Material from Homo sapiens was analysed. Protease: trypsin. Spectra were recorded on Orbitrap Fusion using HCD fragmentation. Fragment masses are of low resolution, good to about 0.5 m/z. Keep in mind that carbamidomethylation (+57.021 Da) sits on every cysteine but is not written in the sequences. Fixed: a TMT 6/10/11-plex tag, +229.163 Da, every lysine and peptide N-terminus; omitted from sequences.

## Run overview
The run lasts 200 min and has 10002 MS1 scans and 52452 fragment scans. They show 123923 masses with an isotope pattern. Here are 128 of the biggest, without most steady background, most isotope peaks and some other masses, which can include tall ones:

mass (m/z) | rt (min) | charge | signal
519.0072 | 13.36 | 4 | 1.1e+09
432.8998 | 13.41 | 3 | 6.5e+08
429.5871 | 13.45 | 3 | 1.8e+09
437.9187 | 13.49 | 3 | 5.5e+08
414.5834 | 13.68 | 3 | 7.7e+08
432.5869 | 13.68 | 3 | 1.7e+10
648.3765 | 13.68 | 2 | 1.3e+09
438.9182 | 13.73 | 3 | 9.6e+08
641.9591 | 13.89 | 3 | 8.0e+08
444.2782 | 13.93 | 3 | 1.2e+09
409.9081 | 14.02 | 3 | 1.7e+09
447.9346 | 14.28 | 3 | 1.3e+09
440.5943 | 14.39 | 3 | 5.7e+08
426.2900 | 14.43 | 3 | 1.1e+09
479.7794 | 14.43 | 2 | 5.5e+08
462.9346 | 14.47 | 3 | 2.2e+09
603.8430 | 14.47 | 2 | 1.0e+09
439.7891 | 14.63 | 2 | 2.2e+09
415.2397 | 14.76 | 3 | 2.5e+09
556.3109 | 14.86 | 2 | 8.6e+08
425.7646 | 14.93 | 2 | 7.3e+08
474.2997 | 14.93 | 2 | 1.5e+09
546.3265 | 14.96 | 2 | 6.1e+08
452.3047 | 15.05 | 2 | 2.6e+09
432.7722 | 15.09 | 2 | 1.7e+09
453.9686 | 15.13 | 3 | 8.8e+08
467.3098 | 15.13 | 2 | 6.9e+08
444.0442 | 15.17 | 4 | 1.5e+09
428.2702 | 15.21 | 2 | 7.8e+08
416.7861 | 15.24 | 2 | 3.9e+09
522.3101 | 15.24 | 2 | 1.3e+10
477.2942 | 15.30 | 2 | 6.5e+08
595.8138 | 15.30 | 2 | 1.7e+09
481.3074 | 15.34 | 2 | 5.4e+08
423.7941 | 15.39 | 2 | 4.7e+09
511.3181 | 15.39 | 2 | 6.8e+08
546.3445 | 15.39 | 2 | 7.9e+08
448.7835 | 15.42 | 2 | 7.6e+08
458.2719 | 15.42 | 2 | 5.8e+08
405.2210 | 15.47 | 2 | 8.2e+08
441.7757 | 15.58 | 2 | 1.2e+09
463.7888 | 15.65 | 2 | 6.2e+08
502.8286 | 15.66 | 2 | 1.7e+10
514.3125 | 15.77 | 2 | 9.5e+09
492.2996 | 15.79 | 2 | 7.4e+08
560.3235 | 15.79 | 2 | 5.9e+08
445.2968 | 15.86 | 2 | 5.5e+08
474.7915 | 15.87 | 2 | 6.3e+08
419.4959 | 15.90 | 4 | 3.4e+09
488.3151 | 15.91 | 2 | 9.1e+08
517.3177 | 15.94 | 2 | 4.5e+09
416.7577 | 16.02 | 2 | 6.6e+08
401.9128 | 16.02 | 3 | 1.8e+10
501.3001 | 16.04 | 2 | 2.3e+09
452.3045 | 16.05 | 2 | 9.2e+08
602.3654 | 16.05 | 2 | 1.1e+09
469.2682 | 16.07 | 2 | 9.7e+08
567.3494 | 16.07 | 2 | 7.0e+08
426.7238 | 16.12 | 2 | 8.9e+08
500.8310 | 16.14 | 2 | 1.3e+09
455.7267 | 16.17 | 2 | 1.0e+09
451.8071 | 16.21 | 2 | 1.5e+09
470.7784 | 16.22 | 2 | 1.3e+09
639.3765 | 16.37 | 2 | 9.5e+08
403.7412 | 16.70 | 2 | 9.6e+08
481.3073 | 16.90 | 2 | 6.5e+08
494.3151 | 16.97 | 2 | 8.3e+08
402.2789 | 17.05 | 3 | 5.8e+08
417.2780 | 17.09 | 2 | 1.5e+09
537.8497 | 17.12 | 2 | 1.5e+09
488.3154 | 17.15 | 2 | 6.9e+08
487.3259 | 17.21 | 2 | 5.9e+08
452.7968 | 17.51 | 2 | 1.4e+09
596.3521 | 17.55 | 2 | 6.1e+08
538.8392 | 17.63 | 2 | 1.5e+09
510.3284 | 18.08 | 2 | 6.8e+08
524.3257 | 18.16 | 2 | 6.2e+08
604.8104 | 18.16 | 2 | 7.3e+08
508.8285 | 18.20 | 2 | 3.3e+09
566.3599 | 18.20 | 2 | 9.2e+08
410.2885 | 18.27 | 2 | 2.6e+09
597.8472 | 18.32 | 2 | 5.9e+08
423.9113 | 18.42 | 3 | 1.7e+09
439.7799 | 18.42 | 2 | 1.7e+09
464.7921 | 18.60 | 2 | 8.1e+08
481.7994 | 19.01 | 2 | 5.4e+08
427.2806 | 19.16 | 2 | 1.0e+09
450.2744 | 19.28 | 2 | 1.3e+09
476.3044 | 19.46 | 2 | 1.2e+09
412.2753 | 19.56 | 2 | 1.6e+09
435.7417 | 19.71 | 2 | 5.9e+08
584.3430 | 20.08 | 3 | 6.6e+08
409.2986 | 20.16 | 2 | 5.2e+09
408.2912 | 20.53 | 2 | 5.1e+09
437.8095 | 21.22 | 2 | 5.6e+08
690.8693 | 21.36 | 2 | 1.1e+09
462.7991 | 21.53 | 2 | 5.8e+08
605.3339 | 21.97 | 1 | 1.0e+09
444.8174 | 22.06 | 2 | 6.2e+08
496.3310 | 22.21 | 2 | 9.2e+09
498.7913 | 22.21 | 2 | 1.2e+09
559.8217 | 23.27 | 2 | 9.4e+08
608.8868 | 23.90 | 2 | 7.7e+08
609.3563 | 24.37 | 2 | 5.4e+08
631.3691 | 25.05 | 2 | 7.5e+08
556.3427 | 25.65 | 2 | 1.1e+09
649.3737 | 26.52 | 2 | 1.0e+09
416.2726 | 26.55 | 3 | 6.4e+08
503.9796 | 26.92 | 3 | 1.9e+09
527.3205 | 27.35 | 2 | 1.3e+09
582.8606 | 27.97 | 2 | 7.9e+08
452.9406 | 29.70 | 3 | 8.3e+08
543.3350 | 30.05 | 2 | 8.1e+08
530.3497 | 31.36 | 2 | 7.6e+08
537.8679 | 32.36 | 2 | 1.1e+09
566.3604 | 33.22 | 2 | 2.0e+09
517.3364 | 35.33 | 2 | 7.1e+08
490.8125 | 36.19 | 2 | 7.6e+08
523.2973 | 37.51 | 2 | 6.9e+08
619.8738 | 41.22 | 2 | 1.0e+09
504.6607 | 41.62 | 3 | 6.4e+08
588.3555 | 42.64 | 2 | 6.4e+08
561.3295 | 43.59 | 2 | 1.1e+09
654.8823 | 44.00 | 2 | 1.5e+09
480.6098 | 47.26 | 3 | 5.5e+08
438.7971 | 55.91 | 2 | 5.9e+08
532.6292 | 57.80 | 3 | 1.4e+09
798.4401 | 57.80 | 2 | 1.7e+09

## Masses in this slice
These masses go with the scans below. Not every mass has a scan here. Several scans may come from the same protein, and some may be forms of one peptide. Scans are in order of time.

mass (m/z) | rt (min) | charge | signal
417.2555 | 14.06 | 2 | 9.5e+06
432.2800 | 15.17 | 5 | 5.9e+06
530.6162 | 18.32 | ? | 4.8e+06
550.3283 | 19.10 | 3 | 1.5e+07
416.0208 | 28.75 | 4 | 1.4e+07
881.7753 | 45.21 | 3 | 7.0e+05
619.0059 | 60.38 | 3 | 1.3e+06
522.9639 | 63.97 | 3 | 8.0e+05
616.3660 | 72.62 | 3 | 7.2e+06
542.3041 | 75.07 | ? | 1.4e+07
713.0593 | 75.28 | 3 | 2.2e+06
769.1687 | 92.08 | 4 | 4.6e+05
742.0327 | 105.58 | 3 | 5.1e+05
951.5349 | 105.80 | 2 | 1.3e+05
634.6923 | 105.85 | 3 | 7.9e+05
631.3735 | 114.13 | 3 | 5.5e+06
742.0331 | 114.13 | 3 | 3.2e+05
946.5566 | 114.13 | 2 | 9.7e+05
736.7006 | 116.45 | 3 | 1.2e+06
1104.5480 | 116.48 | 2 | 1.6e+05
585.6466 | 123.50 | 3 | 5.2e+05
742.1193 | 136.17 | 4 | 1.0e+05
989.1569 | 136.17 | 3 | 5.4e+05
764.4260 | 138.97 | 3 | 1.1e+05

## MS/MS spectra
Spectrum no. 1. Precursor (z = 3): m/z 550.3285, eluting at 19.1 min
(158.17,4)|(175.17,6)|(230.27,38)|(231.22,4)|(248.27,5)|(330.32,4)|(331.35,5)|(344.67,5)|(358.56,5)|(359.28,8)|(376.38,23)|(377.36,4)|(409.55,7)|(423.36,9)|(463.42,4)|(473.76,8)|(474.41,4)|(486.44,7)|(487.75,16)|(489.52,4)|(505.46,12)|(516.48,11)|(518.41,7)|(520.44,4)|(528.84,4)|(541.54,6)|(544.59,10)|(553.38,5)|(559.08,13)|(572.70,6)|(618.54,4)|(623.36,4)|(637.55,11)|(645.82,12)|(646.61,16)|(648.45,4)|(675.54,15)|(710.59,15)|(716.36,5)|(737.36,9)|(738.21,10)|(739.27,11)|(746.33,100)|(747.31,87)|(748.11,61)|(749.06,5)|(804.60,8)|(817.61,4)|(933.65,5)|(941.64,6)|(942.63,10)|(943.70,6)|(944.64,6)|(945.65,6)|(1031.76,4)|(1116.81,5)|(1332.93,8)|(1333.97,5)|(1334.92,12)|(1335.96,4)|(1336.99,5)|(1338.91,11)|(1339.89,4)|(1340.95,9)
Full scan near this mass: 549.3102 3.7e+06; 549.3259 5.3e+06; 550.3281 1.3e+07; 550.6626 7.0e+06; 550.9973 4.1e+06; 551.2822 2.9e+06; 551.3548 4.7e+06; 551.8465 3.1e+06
Assignment: EKEEGIEK
Confidence: 99%
Alternatives: none
Matched peaks: [(376.38, "y1"), (505.46, "y2"), (618.54, "y3"), (675.54, "y4"), (804.60, "y5"), (933.65, "y6"), (645.82, "y7^2"), (423.36, "b3^2"), (487.75, "b4^2"), (1031.76, "b5"), (516.48, "b5^2"), (637.55, "b7^2"), (331.35, "a1"), (817.61, "a3"), (544.59, "p-H2O^3"), (377.36, "y1 isotope")]

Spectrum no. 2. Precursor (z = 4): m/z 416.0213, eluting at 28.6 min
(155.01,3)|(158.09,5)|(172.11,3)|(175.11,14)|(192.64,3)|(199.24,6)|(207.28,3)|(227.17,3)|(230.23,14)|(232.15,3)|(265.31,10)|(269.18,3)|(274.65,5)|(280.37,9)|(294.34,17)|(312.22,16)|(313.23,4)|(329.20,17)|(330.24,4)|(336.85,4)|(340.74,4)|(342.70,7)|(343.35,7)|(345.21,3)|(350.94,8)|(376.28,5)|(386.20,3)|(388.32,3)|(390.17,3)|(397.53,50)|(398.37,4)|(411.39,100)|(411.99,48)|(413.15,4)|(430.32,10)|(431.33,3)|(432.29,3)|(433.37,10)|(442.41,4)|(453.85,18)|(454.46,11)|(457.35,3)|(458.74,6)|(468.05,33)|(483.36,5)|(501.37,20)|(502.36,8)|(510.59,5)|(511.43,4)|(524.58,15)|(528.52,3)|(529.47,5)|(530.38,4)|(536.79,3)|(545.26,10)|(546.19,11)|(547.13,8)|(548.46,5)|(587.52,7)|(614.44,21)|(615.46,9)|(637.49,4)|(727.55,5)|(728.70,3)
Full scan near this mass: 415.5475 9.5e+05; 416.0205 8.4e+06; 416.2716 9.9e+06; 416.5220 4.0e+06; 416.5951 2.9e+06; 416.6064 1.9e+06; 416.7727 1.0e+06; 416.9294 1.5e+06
Assignment: KPHIIIATPGR
Confidence: 99%
Alternatives: none
Matched peaks: [(175.11, "y1"), (232.15, "y2"), (329.20, "y3"), (430.32, "y4"), (501.37, "y5"), (614.44, "y6"), (727.55, "y7"), (587.52, "b1"), (294.34, "b1^2"), (468.05, "b4^2"), (524.58, "b5^2"), (312.22, "y3-NH3"), (411.39, "b3^2 or b7^3"), (431.33, "y4 isotope"), (502.36, "y5 isotope"), (615.46, "y6 isotope"), (728.70, "y7 isotope")]

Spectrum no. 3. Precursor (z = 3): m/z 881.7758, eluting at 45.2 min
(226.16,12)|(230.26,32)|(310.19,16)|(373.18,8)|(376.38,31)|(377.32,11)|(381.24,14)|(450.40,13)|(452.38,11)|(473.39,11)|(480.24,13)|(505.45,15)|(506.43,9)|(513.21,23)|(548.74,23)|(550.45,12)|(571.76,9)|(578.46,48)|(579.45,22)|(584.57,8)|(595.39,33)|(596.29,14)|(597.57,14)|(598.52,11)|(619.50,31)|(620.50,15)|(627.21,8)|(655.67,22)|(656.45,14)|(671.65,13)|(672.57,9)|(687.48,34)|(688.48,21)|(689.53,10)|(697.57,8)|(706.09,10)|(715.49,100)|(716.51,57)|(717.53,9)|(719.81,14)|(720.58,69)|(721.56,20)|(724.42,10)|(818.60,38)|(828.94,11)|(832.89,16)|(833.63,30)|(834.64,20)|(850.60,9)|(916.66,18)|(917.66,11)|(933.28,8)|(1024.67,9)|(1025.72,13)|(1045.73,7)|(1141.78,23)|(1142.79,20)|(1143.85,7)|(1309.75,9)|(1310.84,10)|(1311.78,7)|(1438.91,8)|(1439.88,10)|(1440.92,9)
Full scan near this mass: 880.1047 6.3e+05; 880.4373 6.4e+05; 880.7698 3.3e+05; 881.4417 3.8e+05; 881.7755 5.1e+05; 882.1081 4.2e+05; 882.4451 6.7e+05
Assignment: YGQHPPDAVDEPQM[Oxidation]LTNEK
Confidence: 99%
Alternatives: none
Matched peaks: [(376.38, "y1"), (505.45, "y2"), (619.50, "y3"), (720.58, "y4"), (833.63, "y5"), (916.66, "y14^2"), (450.40, "b2"), (578.46, "b3"), (715.49, "b4"), (1024.67, "b7"), (548.74, "b8^2"), (1309.75, "b10"), (655.67, "b10^2"), (1438.91, "b11"), (719.81, "b11^2"), (832.89, "b13^2"), (697.57, "b4-H2O"), (550.45, "a3"), (687.48, "a4"), (377.32, "y1 isotope"), (579.45, "b3 isotope"), (620.50, "y3 isotope"), (716.51, "b4 isotope"), (721.56, "y4 isotope"), (834.64, "y5 isotope")]

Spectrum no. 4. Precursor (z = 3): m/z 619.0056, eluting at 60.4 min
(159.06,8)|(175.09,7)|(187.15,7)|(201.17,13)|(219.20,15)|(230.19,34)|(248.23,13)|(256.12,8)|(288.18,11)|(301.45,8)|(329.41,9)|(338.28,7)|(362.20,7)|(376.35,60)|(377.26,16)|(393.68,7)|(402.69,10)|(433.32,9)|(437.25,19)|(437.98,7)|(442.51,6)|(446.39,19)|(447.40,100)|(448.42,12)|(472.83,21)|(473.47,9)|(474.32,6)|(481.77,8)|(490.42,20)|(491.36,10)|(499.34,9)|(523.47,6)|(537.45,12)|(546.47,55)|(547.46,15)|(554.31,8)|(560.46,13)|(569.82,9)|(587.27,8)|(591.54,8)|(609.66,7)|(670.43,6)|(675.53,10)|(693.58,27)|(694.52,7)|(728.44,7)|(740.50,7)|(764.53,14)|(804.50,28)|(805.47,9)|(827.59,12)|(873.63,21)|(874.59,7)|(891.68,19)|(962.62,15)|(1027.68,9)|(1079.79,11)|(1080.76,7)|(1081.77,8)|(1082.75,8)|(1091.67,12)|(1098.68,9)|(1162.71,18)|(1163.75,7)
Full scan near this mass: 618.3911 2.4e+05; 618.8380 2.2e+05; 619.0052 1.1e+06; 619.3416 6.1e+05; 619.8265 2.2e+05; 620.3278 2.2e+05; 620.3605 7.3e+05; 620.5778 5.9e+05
Assignment: M[Oxidation]LQGESAEAFVAK
Confidence: 99%
Alternatives: none
Matched peaks: [(376.35, "y1"), (447.40, "y2"), (546.47, "y3"), (693.58, "y4"), (764.53, "y5"), (490.42, "b2"), (804.50, "b5"), (891.68, "b6"), (446.39, "b6^2"), (962.62, "b7"), (481.77, "b7^2"), (1091.67, "b8"), (1162.71, "b9"), (472.83, "b7-H2O^2"), (537.45, "b8-H2O^2"), (675.53, "b4 or y4-H2O"), (448.42, "y2 isotope"), (547.46, "y3 isotope"), (694.52, "y4 isotope"), (805.47, "b5 isotope")]

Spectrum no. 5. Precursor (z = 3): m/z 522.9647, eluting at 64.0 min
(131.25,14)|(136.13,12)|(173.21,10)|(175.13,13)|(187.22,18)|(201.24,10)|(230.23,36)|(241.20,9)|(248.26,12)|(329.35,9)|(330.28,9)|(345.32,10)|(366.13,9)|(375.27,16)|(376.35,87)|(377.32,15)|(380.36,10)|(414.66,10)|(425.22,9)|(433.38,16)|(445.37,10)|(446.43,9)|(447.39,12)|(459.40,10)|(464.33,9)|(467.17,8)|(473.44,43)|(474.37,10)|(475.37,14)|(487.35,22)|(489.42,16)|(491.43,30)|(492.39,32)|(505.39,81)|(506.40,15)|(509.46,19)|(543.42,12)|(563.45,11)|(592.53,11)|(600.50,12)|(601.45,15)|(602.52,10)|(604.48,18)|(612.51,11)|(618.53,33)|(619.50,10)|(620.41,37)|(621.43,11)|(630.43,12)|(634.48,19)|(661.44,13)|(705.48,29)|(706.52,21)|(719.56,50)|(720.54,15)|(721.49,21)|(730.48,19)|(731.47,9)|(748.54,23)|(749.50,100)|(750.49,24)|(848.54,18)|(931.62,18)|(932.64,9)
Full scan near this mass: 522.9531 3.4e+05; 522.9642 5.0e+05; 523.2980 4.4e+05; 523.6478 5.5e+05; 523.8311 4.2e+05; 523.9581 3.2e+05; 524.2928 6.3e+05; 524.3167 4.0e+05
Assignment: DFQEVTLEK
Confidence: 99%
Alternatives: none
Matched peaks: [(376.35, "y1"), (505.39, "y2"), (618.53, "y3"), (719.56, "y4"), (345.32, "b1"), (492.39, "b2"), (620.41, "b3"), (749.50, "b4"), (375.27, "b4^2"), (848.54, "b5"), (600.50, "y3-H2O"), (601.45, "y3-NH3"), (464.33, "a2"), (377.32, "y1 isotope"), (506.40, "y2 isotope"), (619.50, "y3 isotope"), (621.43, "b3 isotope"), (720.54, "y4 isotope"), (750.49, "b4 isotope")]

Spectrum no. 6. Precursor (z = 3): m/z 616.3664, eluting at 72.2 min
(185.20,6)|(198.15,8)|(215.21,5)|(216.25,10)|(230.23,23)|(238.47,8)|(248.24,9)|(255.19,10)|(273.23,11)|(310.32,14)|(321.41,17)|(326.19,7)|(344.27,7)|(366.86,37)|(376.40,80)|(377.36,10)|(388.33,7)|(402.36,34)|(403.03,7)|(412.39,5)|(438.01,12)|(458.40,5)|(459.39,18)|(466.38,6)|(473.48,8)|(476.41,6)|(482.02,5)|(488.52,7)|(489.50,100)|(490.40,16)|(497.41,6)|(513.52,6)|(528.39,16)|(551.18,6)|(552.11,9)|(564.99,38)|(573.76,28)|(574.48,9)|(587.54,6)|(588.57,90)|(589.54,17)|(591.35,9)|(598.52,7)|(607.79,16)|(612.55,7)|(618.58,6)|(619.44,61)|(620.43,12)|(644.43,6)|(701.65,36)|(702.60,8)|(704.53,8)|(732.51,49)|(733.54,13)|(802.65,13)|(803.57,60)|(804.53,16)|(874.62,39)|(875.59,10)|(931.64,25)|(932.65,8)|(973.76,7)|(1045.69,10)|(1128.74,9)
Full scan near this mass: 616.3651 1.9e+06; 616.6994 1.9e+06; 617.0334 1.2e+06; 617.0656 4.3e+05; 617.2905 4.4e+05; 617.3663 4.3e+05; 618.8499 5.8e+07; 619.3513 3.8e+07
Assignment: SAACLAAGNTLVLK
Confidence: 99%
Alternatives: none
Matched peaks: [(376.40, "y1"), (489.50, "y2"), (588.57, "y3"), (701.65, "y4"), (802.65, "y5"), (973.76, "y7"), (388.33, "b2"), (459.39, "b3"), (230.23, "b3^2"), (619.44, "b4"), (310.32, "b4^2"), (732.51, "b5"), (366.86, "b5^2"), (803.57, "b6"), (874.62, "b7"), (438.01, "b7^2"), (931.64, "b8"), (466.38, "b8^2"), (1045.69, "b9"), (564.99, "b10-H2O^2"), (704.53, "a5"), (377.36, "y1 isotope"), (490.40, "y2 isotope"), (589.54, "y3 isotope"), (620.43, "b4 isotope"), (702.60, "y4 isotope"), (733.54, "b5 isotope"), (804.53, "b6 isotope"), (875.59, "b7 isotope"), (932.65, "b8 isotope")]

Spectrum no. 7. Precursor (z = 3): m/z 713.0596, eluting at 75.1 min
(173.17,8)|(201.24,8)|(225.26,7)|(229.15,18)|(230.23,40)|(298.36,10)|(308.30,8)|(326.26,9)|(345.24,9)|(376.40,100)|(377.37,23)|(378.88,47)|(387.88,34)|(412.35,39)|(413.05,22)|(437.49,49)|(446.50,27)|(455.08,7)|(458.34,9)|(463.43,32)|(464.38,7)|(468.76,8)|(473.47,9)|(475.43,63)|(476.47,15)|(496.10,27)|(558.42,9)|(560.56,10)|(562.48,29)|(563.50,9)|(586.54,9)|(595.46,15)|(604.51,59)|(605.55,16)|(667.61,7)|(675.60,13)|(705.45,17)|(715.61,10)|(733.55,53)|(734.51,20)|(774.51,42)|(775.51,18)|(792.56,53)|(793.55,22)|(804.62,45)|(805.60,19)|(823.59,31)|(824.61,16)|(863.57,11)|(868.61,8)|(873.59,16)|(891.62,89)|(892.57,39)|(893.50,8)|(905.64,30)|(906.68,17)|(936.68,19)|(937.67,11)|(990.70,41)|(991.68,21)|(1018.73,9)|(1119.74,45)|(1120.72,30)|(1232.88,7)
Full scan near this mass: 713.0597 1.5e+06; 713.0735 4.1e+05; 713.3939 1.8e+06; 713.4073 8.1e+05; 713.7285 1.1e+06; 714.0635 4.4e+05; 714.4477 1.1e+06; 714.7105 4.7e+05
Assignment: STGETSVVELTAEEVK
Confidence: 99%
Alternatives: none
Matched peaks: [(376.40, "y1"), (604.51, "y3"), (733.55, "y4"), (804.62, "y5"), (905.64, "y6"), (1018.73, "y7"), (705.45, "b5"), (792.56, "b6"), (891.62, "b7"), (446.50, "b7^2"), (990.70, "b8"), (496.10, "b8^2"), (1119.74, "b9"), (560.56, "b9^2"), (1232.88, "b10"), (667.61, "b11^2"), (715.61, "y4-H2O"), (774.51, "b6-H2O"), (873.59, "b7-H2O"), (863.57, "a7"), (475.43, "b3 or y2"), (586.54, "y3-H2O or b4-H2O"), (377.37, "y1 isotope"), (605.55, "y3 isotope"), (734.51, "y4 isotope"), (775.51, "b6-H2O isotope"), (793.55, "b6 isotope"), (805.60, "y5 isotope"), (892.57, "b7 isotope"), (906.68, "y6 isotope"), (991.68, "b8 isotope"), (1120.72, "b9 isotope")]

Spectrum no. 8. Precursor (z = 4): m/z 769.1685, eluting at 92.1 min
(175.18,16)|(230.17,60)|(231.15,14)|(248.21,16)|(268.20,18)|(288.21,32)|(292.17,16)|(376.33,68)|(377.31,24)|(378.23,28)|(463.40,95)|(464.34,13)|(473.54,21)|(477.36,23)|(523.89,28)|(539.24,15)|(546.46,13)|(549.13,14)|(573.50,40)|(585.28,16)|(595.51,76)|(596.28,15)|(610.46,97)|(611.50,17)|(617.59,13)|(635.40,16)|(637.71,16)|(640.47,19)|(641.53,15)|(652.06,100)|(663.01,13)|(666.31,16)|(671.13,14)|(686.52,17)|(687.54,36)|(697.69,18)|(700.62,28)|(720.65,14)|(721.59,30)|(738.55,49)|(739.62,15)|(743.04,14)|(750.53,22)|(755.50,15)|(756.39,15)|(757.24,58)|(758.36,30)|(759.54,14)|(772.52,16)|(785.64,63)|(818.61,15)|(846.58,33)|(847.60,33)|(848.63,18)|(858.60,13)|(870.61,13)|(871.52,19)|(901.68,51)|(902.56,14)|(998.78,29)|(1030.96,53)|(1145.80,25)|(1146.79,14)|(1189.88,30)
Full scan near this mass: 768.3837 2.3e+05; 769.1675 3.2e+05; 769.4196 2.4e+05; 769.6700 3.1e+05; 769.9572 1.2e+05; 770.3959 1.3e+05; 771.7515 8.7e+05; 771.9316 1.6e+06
Assignment: IRPGGVHQDLPLGLM[Oxidation]DDIYQFSK
Confidence: 99%
Alternatives: none
Matched peaks: [(376.33, "y1"), (463.40, "y2"), (610.46, "y3"), (738.55, "y4"), (901.68, "y5"), (1189.88, "b9"), (595.51, "b9^2"), (652.06, "b10^2"), (700.62, "b11^2"), (757.24, "b12^2"), (785.64, "b13^2"), (1030.96, "b17^2"), (687.54, "b17^3"), (871.52, "b21^3"), (772.52, "y11-H2O^2"), (377.31, "y1 isotope"), (464.34, "y2 isotope"), (611.50, "y3 isotope"), (739.62, "y4 isotope"), (902.56, "y5 isotope")]

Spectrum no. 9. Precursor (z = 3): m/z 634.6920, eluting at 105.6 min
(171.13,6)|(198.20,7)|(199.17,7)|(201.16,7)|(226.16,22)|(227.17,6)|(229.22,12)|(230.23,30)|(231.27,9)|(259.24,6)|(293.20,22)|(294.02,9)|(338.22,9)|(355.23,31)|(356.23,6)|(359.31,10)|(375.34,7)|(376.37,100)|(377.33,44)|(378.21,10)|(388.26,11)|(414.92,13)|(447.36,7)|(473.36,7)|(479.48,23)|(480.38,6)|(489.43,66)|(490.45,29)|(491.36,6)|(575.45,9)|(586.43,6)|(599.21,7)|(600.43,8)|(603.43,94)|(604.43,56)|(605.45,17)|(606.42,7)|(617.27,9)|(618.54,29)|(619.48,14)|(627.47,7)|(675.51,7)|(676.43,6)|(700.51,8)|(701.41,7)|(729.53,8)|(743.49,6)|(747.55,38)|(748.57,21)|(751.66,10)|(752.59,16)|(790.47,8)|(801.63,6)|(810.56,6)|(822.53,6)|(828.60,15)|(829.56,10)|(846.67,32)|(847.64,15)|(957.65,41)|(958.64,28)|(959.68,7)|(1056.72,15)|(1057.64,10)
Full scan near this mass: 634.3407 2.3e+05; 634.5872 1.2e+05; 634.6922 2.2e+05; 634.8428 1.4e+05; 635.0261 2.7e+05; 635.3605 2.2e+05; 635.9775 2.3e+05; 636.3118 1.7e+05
Assignment: FPEPQEVVEELK
Confidence: 99%
Alternatives: none
Matched peaks: [(376.37, "y1"), (489.43, "y2"), (618.54, "y3"), (747.55, "y4"), (846.67, "y5"), (473.36, "y6^2"), (603.43, "b3"), (700.51, "b4"), (828.60, "b5"), (957.65, "b6"), (479.48, "b6^2"), (359.31, "y1-NH3"), (600.43, "y3-H2O"), (729.53, "y4-H2O"), (810.56, "b5-H2O"), (575.45, "a3"), (414.92, "b5^2 or y5-H2O^2"), (1056.72, "b7 or y7-H2O"), (490.45, "y2 isotope"), (619.48, "y3 isotope"), (748.57, "y4 isotope"), (847.64, "y5 isotope"), (958.64, "b6 isotope")]

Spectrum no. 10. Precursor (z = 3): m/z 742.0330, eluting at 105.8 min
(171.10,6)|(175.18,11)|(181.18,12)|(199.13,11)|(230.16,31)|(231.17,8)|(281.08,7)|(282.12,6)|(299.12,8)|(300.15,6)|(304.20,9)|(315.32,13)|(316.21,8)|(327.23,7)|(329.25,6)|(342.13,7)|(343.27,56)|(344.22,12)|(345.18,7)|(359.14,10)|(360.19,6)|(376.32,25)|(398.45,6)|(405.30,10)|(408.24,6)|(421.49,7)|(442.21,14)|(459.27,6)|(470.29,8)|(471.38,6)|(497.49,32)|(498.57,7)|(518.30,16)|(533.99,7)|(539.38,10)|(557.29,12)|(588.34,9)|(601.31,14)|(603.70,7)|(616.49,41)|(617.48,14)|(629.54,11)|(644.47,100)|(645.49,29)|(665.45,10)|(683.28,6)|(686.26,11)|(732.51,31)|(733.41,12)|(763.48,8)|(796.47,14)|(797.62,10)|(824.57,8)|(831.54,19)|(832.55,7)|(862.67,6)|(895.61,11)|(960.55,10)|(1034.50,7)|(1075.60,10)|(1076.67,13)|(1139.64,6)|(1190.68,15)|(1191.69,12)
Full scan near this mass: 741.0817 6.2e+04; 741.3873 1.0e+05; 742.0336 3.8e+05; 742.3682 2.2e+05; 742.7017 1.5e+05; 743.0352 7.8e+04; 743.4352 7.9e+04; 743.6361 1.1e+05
Assignment: LPGFPTQDDEVMM[Oxidation]LTER
Confidence: 70%
Alternatives: LPGFPTQDDEVM[Oxidation]MLTER, 30%
Matched peaks for the first candidate: [(175.18, "y1"), (304.20, "y2"), (405.30, "y3"), (518.30, "y4"), (665.45, "y5"), (796.47, "y6"), (895.61, "y7"), (1139.64, "y9"), (343.27, "b1"), (497.49, "b3"), (644.47, "b4"), (824.57, "b6-H2O"), (315.32, "a1"), (616.49, "a4"), (498.57, "b3 isotope"), (645.49, "b4 isotope")]

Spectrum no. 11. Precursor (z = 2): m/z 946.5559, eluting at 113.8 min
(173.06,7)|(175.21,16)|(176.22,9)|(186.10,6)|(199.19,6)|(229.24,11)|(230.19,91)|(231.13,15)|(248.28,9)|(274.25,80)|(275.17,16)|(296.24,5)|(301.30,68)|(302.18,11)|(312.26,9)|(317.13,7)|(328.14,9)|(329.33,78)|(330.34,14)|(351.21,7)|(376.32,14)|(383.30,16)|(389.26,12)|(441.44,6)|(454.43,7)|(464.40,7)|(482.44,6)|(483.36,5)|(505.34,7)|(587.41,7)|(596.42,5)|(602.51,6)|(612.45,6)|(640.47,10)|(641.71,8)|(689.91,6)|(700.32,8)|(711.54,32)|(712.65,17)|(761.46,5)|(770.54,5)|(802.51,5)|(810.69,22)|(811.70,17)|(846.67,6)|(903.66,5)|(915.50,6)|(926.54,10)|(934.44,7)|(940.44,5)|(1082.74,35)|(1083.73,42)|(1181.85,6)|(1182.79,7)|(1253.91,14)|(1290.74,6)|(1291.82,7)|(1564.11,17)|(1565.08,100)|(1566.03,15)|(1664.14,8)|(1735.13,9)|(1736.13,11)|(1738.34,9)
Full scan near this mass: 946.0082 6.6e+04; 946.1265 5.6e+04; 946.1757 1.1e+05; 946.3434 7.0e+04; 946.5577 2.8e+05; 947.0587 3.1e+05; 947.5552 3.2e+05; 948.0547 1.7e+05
Assignment: VPTLAVPAISLPDDVR
Confidence: 99%
Alternatives: none
Matched peaks: [(175.21, "y1"), (274.25, "y2"), (389.26, "y3"), (1082.74, "y10"), (1181.85, "y11"), (1564.11, "y15"), (329.33, "b1"), (640.47, "b4"), (711.54, "b5"), (810.69, "b6"), (1291.82, "b11"), (301.30, "a1"), (612.45, "a4"), (712.65, "b5 isotope")]

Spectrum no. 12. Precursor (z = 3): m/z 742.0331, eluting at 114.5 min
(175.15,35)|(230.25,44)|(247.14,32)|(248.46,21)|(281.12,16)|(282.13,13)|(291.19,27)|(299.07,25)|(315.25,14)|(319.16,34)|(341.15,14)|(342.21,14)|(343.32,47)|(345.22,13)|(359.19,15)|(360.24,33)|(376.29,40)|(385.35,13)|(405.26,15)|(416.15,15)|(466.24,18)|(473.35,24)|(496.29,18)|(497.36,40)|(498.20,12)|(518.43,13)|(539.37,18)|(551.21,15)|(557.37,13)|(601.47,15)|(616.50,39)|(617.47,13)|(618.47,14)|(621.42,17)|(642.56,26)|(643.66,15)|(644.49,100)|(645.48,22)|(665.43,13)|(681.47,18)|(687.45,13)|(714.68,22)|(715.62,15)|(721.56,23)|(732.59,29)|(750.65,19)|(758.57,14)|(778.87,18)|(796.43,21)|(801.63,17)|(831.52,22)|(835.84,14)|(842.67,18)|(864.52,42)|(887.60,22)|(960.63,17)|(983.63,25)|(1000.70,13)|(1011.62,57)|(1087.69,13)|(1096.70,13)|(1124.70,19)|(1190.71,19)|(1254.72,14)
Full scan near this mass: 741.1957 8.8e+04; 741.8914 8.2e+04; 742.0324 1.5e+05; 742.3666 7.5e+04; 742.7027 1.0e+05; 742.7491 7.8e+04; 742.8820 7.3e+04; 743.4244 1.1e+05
Assignment: LPGFPTQDDEVMM[Oxidation]LTER
Confidence: 55%
Alternatives: LPGFPTQDDEVM[Oxidation]MLTER, 40%
Matched peaks for the first candidate: [(175.15, "y1"), (405.26, "y3"), (518.43, "y4"), (796.43, "y6"), (1254.72, "y10"), (864.52, "y14^2"), (343.32, "b1"), (497.36, "b3"), (644.49, "b4"), (842.67, "b6"), (315.25, "a1"), (616.50, "a4"), (665.43, "y5 or b10^2"), (498.20, "b3 isotope"), (645.48, "b4 isotope")]

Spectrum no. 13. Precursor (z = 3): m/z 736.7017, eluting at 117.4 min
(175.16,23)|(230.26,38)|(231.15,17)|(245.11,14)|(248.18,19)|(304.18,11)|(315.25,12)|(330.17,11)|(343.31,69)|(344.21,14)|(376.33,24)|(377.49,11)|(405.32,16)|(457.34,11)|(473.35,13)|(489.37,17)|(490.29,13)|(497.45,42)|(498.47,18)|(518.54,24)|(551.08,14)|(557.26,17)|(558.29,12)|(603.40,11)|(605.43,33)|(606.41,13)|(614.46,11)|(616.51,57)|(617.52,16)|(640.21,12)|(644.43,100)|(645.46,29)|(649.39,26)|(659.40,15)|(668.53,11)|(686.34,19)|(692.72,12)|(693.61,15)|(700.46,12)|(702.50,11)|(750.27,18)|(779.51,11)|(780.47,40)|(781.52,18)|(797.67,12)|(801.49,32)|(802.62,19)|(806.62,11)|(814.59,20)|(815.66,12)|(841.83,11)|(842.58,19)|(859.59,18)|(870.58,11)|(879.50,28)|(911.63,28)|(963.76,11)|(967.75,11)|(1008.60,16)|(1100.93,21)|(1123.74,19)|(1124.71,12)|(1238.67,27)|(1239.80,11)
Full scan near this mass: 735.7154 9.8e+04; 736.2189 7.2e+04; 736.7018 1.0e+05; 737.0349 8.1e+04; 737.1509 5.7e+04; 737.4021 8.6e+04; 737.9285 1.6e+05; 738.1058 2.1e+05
Assignment: LPGFPTQDDEVMMLTER
Confidence: 99%
Alternatives: none
Matched peaks: [(175.16, "y1"), (304.18, "y2"), (405.32, "y3"), (649.39, "y5"), (780.47, "y6"), (879.50, "y7"), (1008.60, "y8"), (1238.67, "y10"), (343.31, "b1"), (497.45, "b3"), (644.43, "b4"), (842.58, "b6"), (315.25, "a1"), (616.51, "a4"), (814.59, "a6"), (498.47, "b3 isotope"), (645.46, "b4 isotope"), (781.52, "y6 isotope"), (1239.80, "y10 isotope")]

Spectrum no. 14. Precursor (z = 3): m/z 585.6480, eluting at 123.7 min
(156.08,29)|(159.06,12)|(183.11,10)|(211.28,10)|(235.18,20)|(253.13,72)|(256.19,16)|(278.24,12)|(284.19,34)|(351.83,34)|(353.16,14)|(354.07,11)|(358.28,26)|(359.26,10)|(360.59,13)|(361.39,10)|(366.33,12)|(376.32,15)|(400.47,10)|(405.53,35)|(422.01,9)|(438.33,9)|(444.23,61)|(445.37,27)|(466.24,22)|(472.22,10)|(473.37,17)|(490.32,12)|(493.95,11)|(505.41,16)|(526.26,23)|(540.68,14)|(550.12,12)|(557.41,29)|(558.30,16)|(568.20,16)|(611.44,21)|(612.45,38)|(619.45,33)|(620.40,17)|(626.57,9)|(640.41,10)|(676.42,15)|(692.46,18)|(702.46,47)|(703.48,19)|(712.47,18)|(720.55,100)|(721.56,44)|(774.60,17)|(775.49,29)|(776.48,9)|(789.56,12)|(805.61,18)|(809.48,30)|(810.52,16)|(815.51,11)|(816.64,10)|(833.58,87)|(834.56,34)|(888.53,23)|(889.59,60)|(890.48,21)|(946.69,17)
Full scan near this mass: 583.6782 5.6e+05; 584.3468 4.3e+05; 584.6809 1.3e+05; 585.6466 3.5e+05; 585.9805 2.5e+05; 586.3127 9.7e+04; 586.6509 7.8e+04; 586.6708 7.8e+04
Assignment: QFNTLIPWCLPH
Confidence: 99%
Alternatives: none
Matched peaks: [(156.08, "y1"), (253.13, "y2"), (366.33, "y3"), (526.26, "y4"), (712.47, "y5"), (809.48, "y6"), (405.53, "y6^2"), (358.28, "b1"), (505.41, "b2"), (619.45, "b3"), (720.55, "b4"), (833.58, "b5"), (946.69, "b6"), (235.18, "y2-H2O"), (702.46, "b4-H2O"), (815.51, "b5-H2O"), (692.46, "a4"), (159.06, "imm W"), (620.40, "b3 isotope"), (703.48, "b4-H2O isotope"), (721.56, "b4 isotope"), (810.52, "y6 isotope"), (834.56, "b5 isotope")]

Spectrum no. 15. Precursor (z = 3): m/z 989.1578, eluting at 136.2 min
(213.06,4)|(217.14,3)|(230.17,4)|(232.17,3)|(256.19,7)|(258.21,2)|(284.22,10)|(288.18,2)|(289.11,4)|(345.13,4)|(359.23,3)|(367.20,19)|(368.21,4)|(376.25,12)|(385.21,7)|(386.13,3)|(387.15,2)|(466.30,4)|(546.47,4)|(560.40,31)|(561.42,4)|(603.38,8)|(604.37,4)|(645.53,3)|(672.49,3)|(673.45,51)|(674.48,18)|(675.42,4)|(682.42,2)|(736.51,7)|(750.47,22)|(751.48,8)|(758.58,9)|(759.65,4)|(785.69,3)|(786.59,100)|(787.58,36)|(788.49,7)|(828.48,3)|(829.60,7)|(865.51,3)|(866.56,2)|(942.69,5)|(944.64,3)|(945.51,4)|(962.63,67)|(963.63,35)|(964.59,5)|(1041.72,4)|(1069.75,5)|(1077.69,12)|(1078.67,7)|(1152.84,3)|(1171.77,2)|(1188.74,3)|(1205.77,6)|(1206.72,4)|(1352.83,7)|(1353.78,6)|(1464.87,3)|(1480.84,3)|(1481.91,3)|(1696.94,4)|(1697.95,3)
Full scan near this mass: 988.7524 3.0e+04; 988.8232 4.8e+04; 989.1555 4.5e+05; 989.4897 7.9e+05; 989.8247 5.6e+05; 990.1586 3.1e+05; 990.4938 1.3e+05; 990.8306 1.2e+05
Assignment: ASGDLIPWTVSEQFQDPDFGGLSGGR
Confidence: 99%
Alternatives: none
Matched peaks: [(232.17, "y2"), (289.11, "y3"), (376.25, "y4"), (546.47, "y6"), (603.38, "y7"), (750.47, "y8"), (865.51, "y9"), (962.63, "y10"), (1077.69, "y11"), (1205.77, "y12"), (1352.83, "y13"), (1480.84, "y14"), (1696.94, "y16"), (560.40, "b4"), (673.45, "b5"), (786.59, "b6"), (1069.75, "b8"), (359.23, "y4-NH3"), (944.64, "y10-H2O"), (1152.84, "b9-H2O"), (645.53, "a5"), (758.58, "a6"), (561.42, "b4 isotope"), (604.37, "y7 isotope"), (674.48, "b5 isotope"), (751.48, "y8 isotope"), (787.58, "b6 isotope"), (963.63, "y10 isotope"), (1078.67, "y11 isotope"), (1206.72, "y12 isotope"), (1353.78, "y13 isotope"), (1481.91, "y14 isotope"), (1697.95, "y16 isotope")]

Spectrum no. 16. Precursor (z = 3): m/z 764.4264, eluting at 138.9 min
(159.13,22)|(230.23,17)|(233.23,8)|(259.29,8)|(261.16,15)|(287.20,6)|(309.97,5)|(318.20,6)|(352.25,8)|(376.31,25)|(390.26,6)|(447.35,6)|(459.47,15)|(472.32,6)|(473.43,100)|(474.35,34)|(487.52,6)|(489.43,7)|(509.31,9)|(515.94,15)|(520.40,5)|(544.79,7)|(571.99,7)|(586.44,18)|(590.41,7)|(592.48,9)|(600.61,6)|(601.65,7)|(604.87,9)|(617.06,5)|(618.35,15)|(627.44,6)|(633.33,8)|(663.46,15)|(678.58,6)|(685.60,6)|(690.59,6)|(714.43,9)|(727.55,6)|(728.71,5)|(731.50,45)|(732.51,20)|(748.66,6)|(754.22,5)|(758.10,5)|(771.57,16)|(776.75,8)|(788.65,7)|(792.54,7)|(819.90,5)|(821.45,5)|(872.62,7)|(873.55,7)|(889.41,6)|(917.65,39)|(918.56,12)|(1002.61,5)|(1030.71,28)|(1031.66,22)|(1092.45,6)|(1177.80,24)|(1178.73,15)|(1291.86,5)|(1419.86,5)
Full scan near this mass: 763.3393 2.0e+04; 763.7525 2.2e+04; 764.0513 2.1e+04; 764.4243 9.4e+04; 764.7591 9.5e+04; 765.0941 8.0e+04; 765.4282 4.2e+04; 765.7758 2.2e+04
Assignment: CNNLWLFLETGQLPK
Confidence: 99%
Alternatives: none
Matched peaks: [(376.31, "y1"), (473.43, "y2"), (586.44, "y3"), (771.57, "y5"), (872.62, "y6"), (390.26, "b1"), (618.35, "b3"), (731.50, "b4"), (917.65, "b5"), (459.47, "b5^2"), (1030.71, "b6"), (515.94, "b6^2"), (1177.80, "b7"), (1419.86, "b9"), (590.41, "a3"), (1002.61, "a6"), (714.43, "y4 or b4-NH3"), (159.13, "imm W"), (474.35, "y2 isotope"), (732.51, "b4 isotope"), (918.56, "b5 isotope"), (1031.66, "b6 isotope"), (1178.73, "b7 isotope")]

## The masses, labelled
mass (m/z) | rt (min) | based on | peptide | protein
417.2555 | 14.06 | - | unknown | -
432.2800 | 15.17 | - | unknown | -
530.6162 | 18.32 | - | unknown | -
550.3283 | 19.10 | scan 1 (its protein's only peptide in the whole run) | EKEEGIEK | OSGEPL1 (rests on one peptide)
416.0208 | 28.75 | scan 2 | KPHIIIATPGR | DDX47
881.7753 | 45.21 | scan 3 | YGQHPPDAVDEPQM[Oxidation]LTNEK | DNMT1
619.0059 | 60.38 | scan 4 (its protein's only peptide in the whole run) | M[Oxidation]LQGESAEAFVAK | UTP6 (rests on one peptide)
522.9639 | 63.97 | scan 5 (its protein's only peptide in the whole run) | DFQEVTLEK | CIAO3 (or a close relative) (rests on one peptide)
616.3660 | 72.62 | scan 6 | SAACLAAGNTLVLK | ALDH1L2
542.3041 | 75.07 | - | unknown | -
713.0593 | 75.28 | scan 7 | STGETSVVELTAEEVK | ALDH1L2
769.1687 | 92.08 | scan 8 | IRPGGVHQDLPLGLM[Oxidation]DDIYQFSK | NDUFS2
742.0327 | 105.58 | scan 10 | LPGFPTQDDEVMM[Oxidation]LTER (site uncertain) | DDX47
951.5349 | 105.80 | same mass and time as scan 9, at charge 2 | FPEPQEVVEELK | SELENOH
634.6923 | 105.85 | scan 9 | FPEPQEVVEELK | SELENOH
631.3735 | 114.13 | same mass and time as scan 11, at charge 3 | VPTLAVPAISLPDDVR | DNMT1
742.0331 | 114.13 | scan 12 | LPGFPTQDDEVMM[Oxidation]LTER (site uncertain) | DDX47
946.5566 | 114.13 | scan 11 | VPTLAVPAISLPDDVR | DNMT1
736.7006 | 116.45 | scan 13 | LPGFPTQDDEVMMLTER | DDX47
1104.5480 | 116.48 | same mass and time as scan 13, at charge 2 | LPGFPTQDDEVMMLTER | DDX47
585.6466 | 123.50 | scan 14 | QFNTLIPWCLPH | DNMT1
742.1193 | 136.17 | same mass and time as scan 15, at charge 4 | ASGDLIPWTVSEQFQDPDFGGLSGGR | NAT10
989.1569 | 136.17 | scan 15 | ASGDLIPWTVSEQFQDPDFGGLSGGR | NAT10
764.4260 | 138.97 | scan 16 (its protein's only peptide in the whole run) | CNNLWLFLETGQLPK | TMEM141 (rests on one peptide)

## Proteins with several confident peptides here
- Scans 2, 10, 12 and 13: 2 peptides of Probable ATP-dependent RNA helicase DDX47 (DDX47, Q9H0S4). These scans cover residues 142-152 and 386-402 of its 455 residues.
- Scans 3, 11 and 14: 3 peptides of DNA (cytosine-5)-methyltransferase 1 (DNMT1, P26358). These scans cover residues 10-25, 367-385 and 1491-1502 of its 1616 residues.
- Scans 6 and 7: 2 peptides of Mitochondrial 10-formyltetrahydrofolate dehydrogenase (ALDH1L2, Q3SY69). These scans cover residues 328-343 and 605-618 of its 923 residues.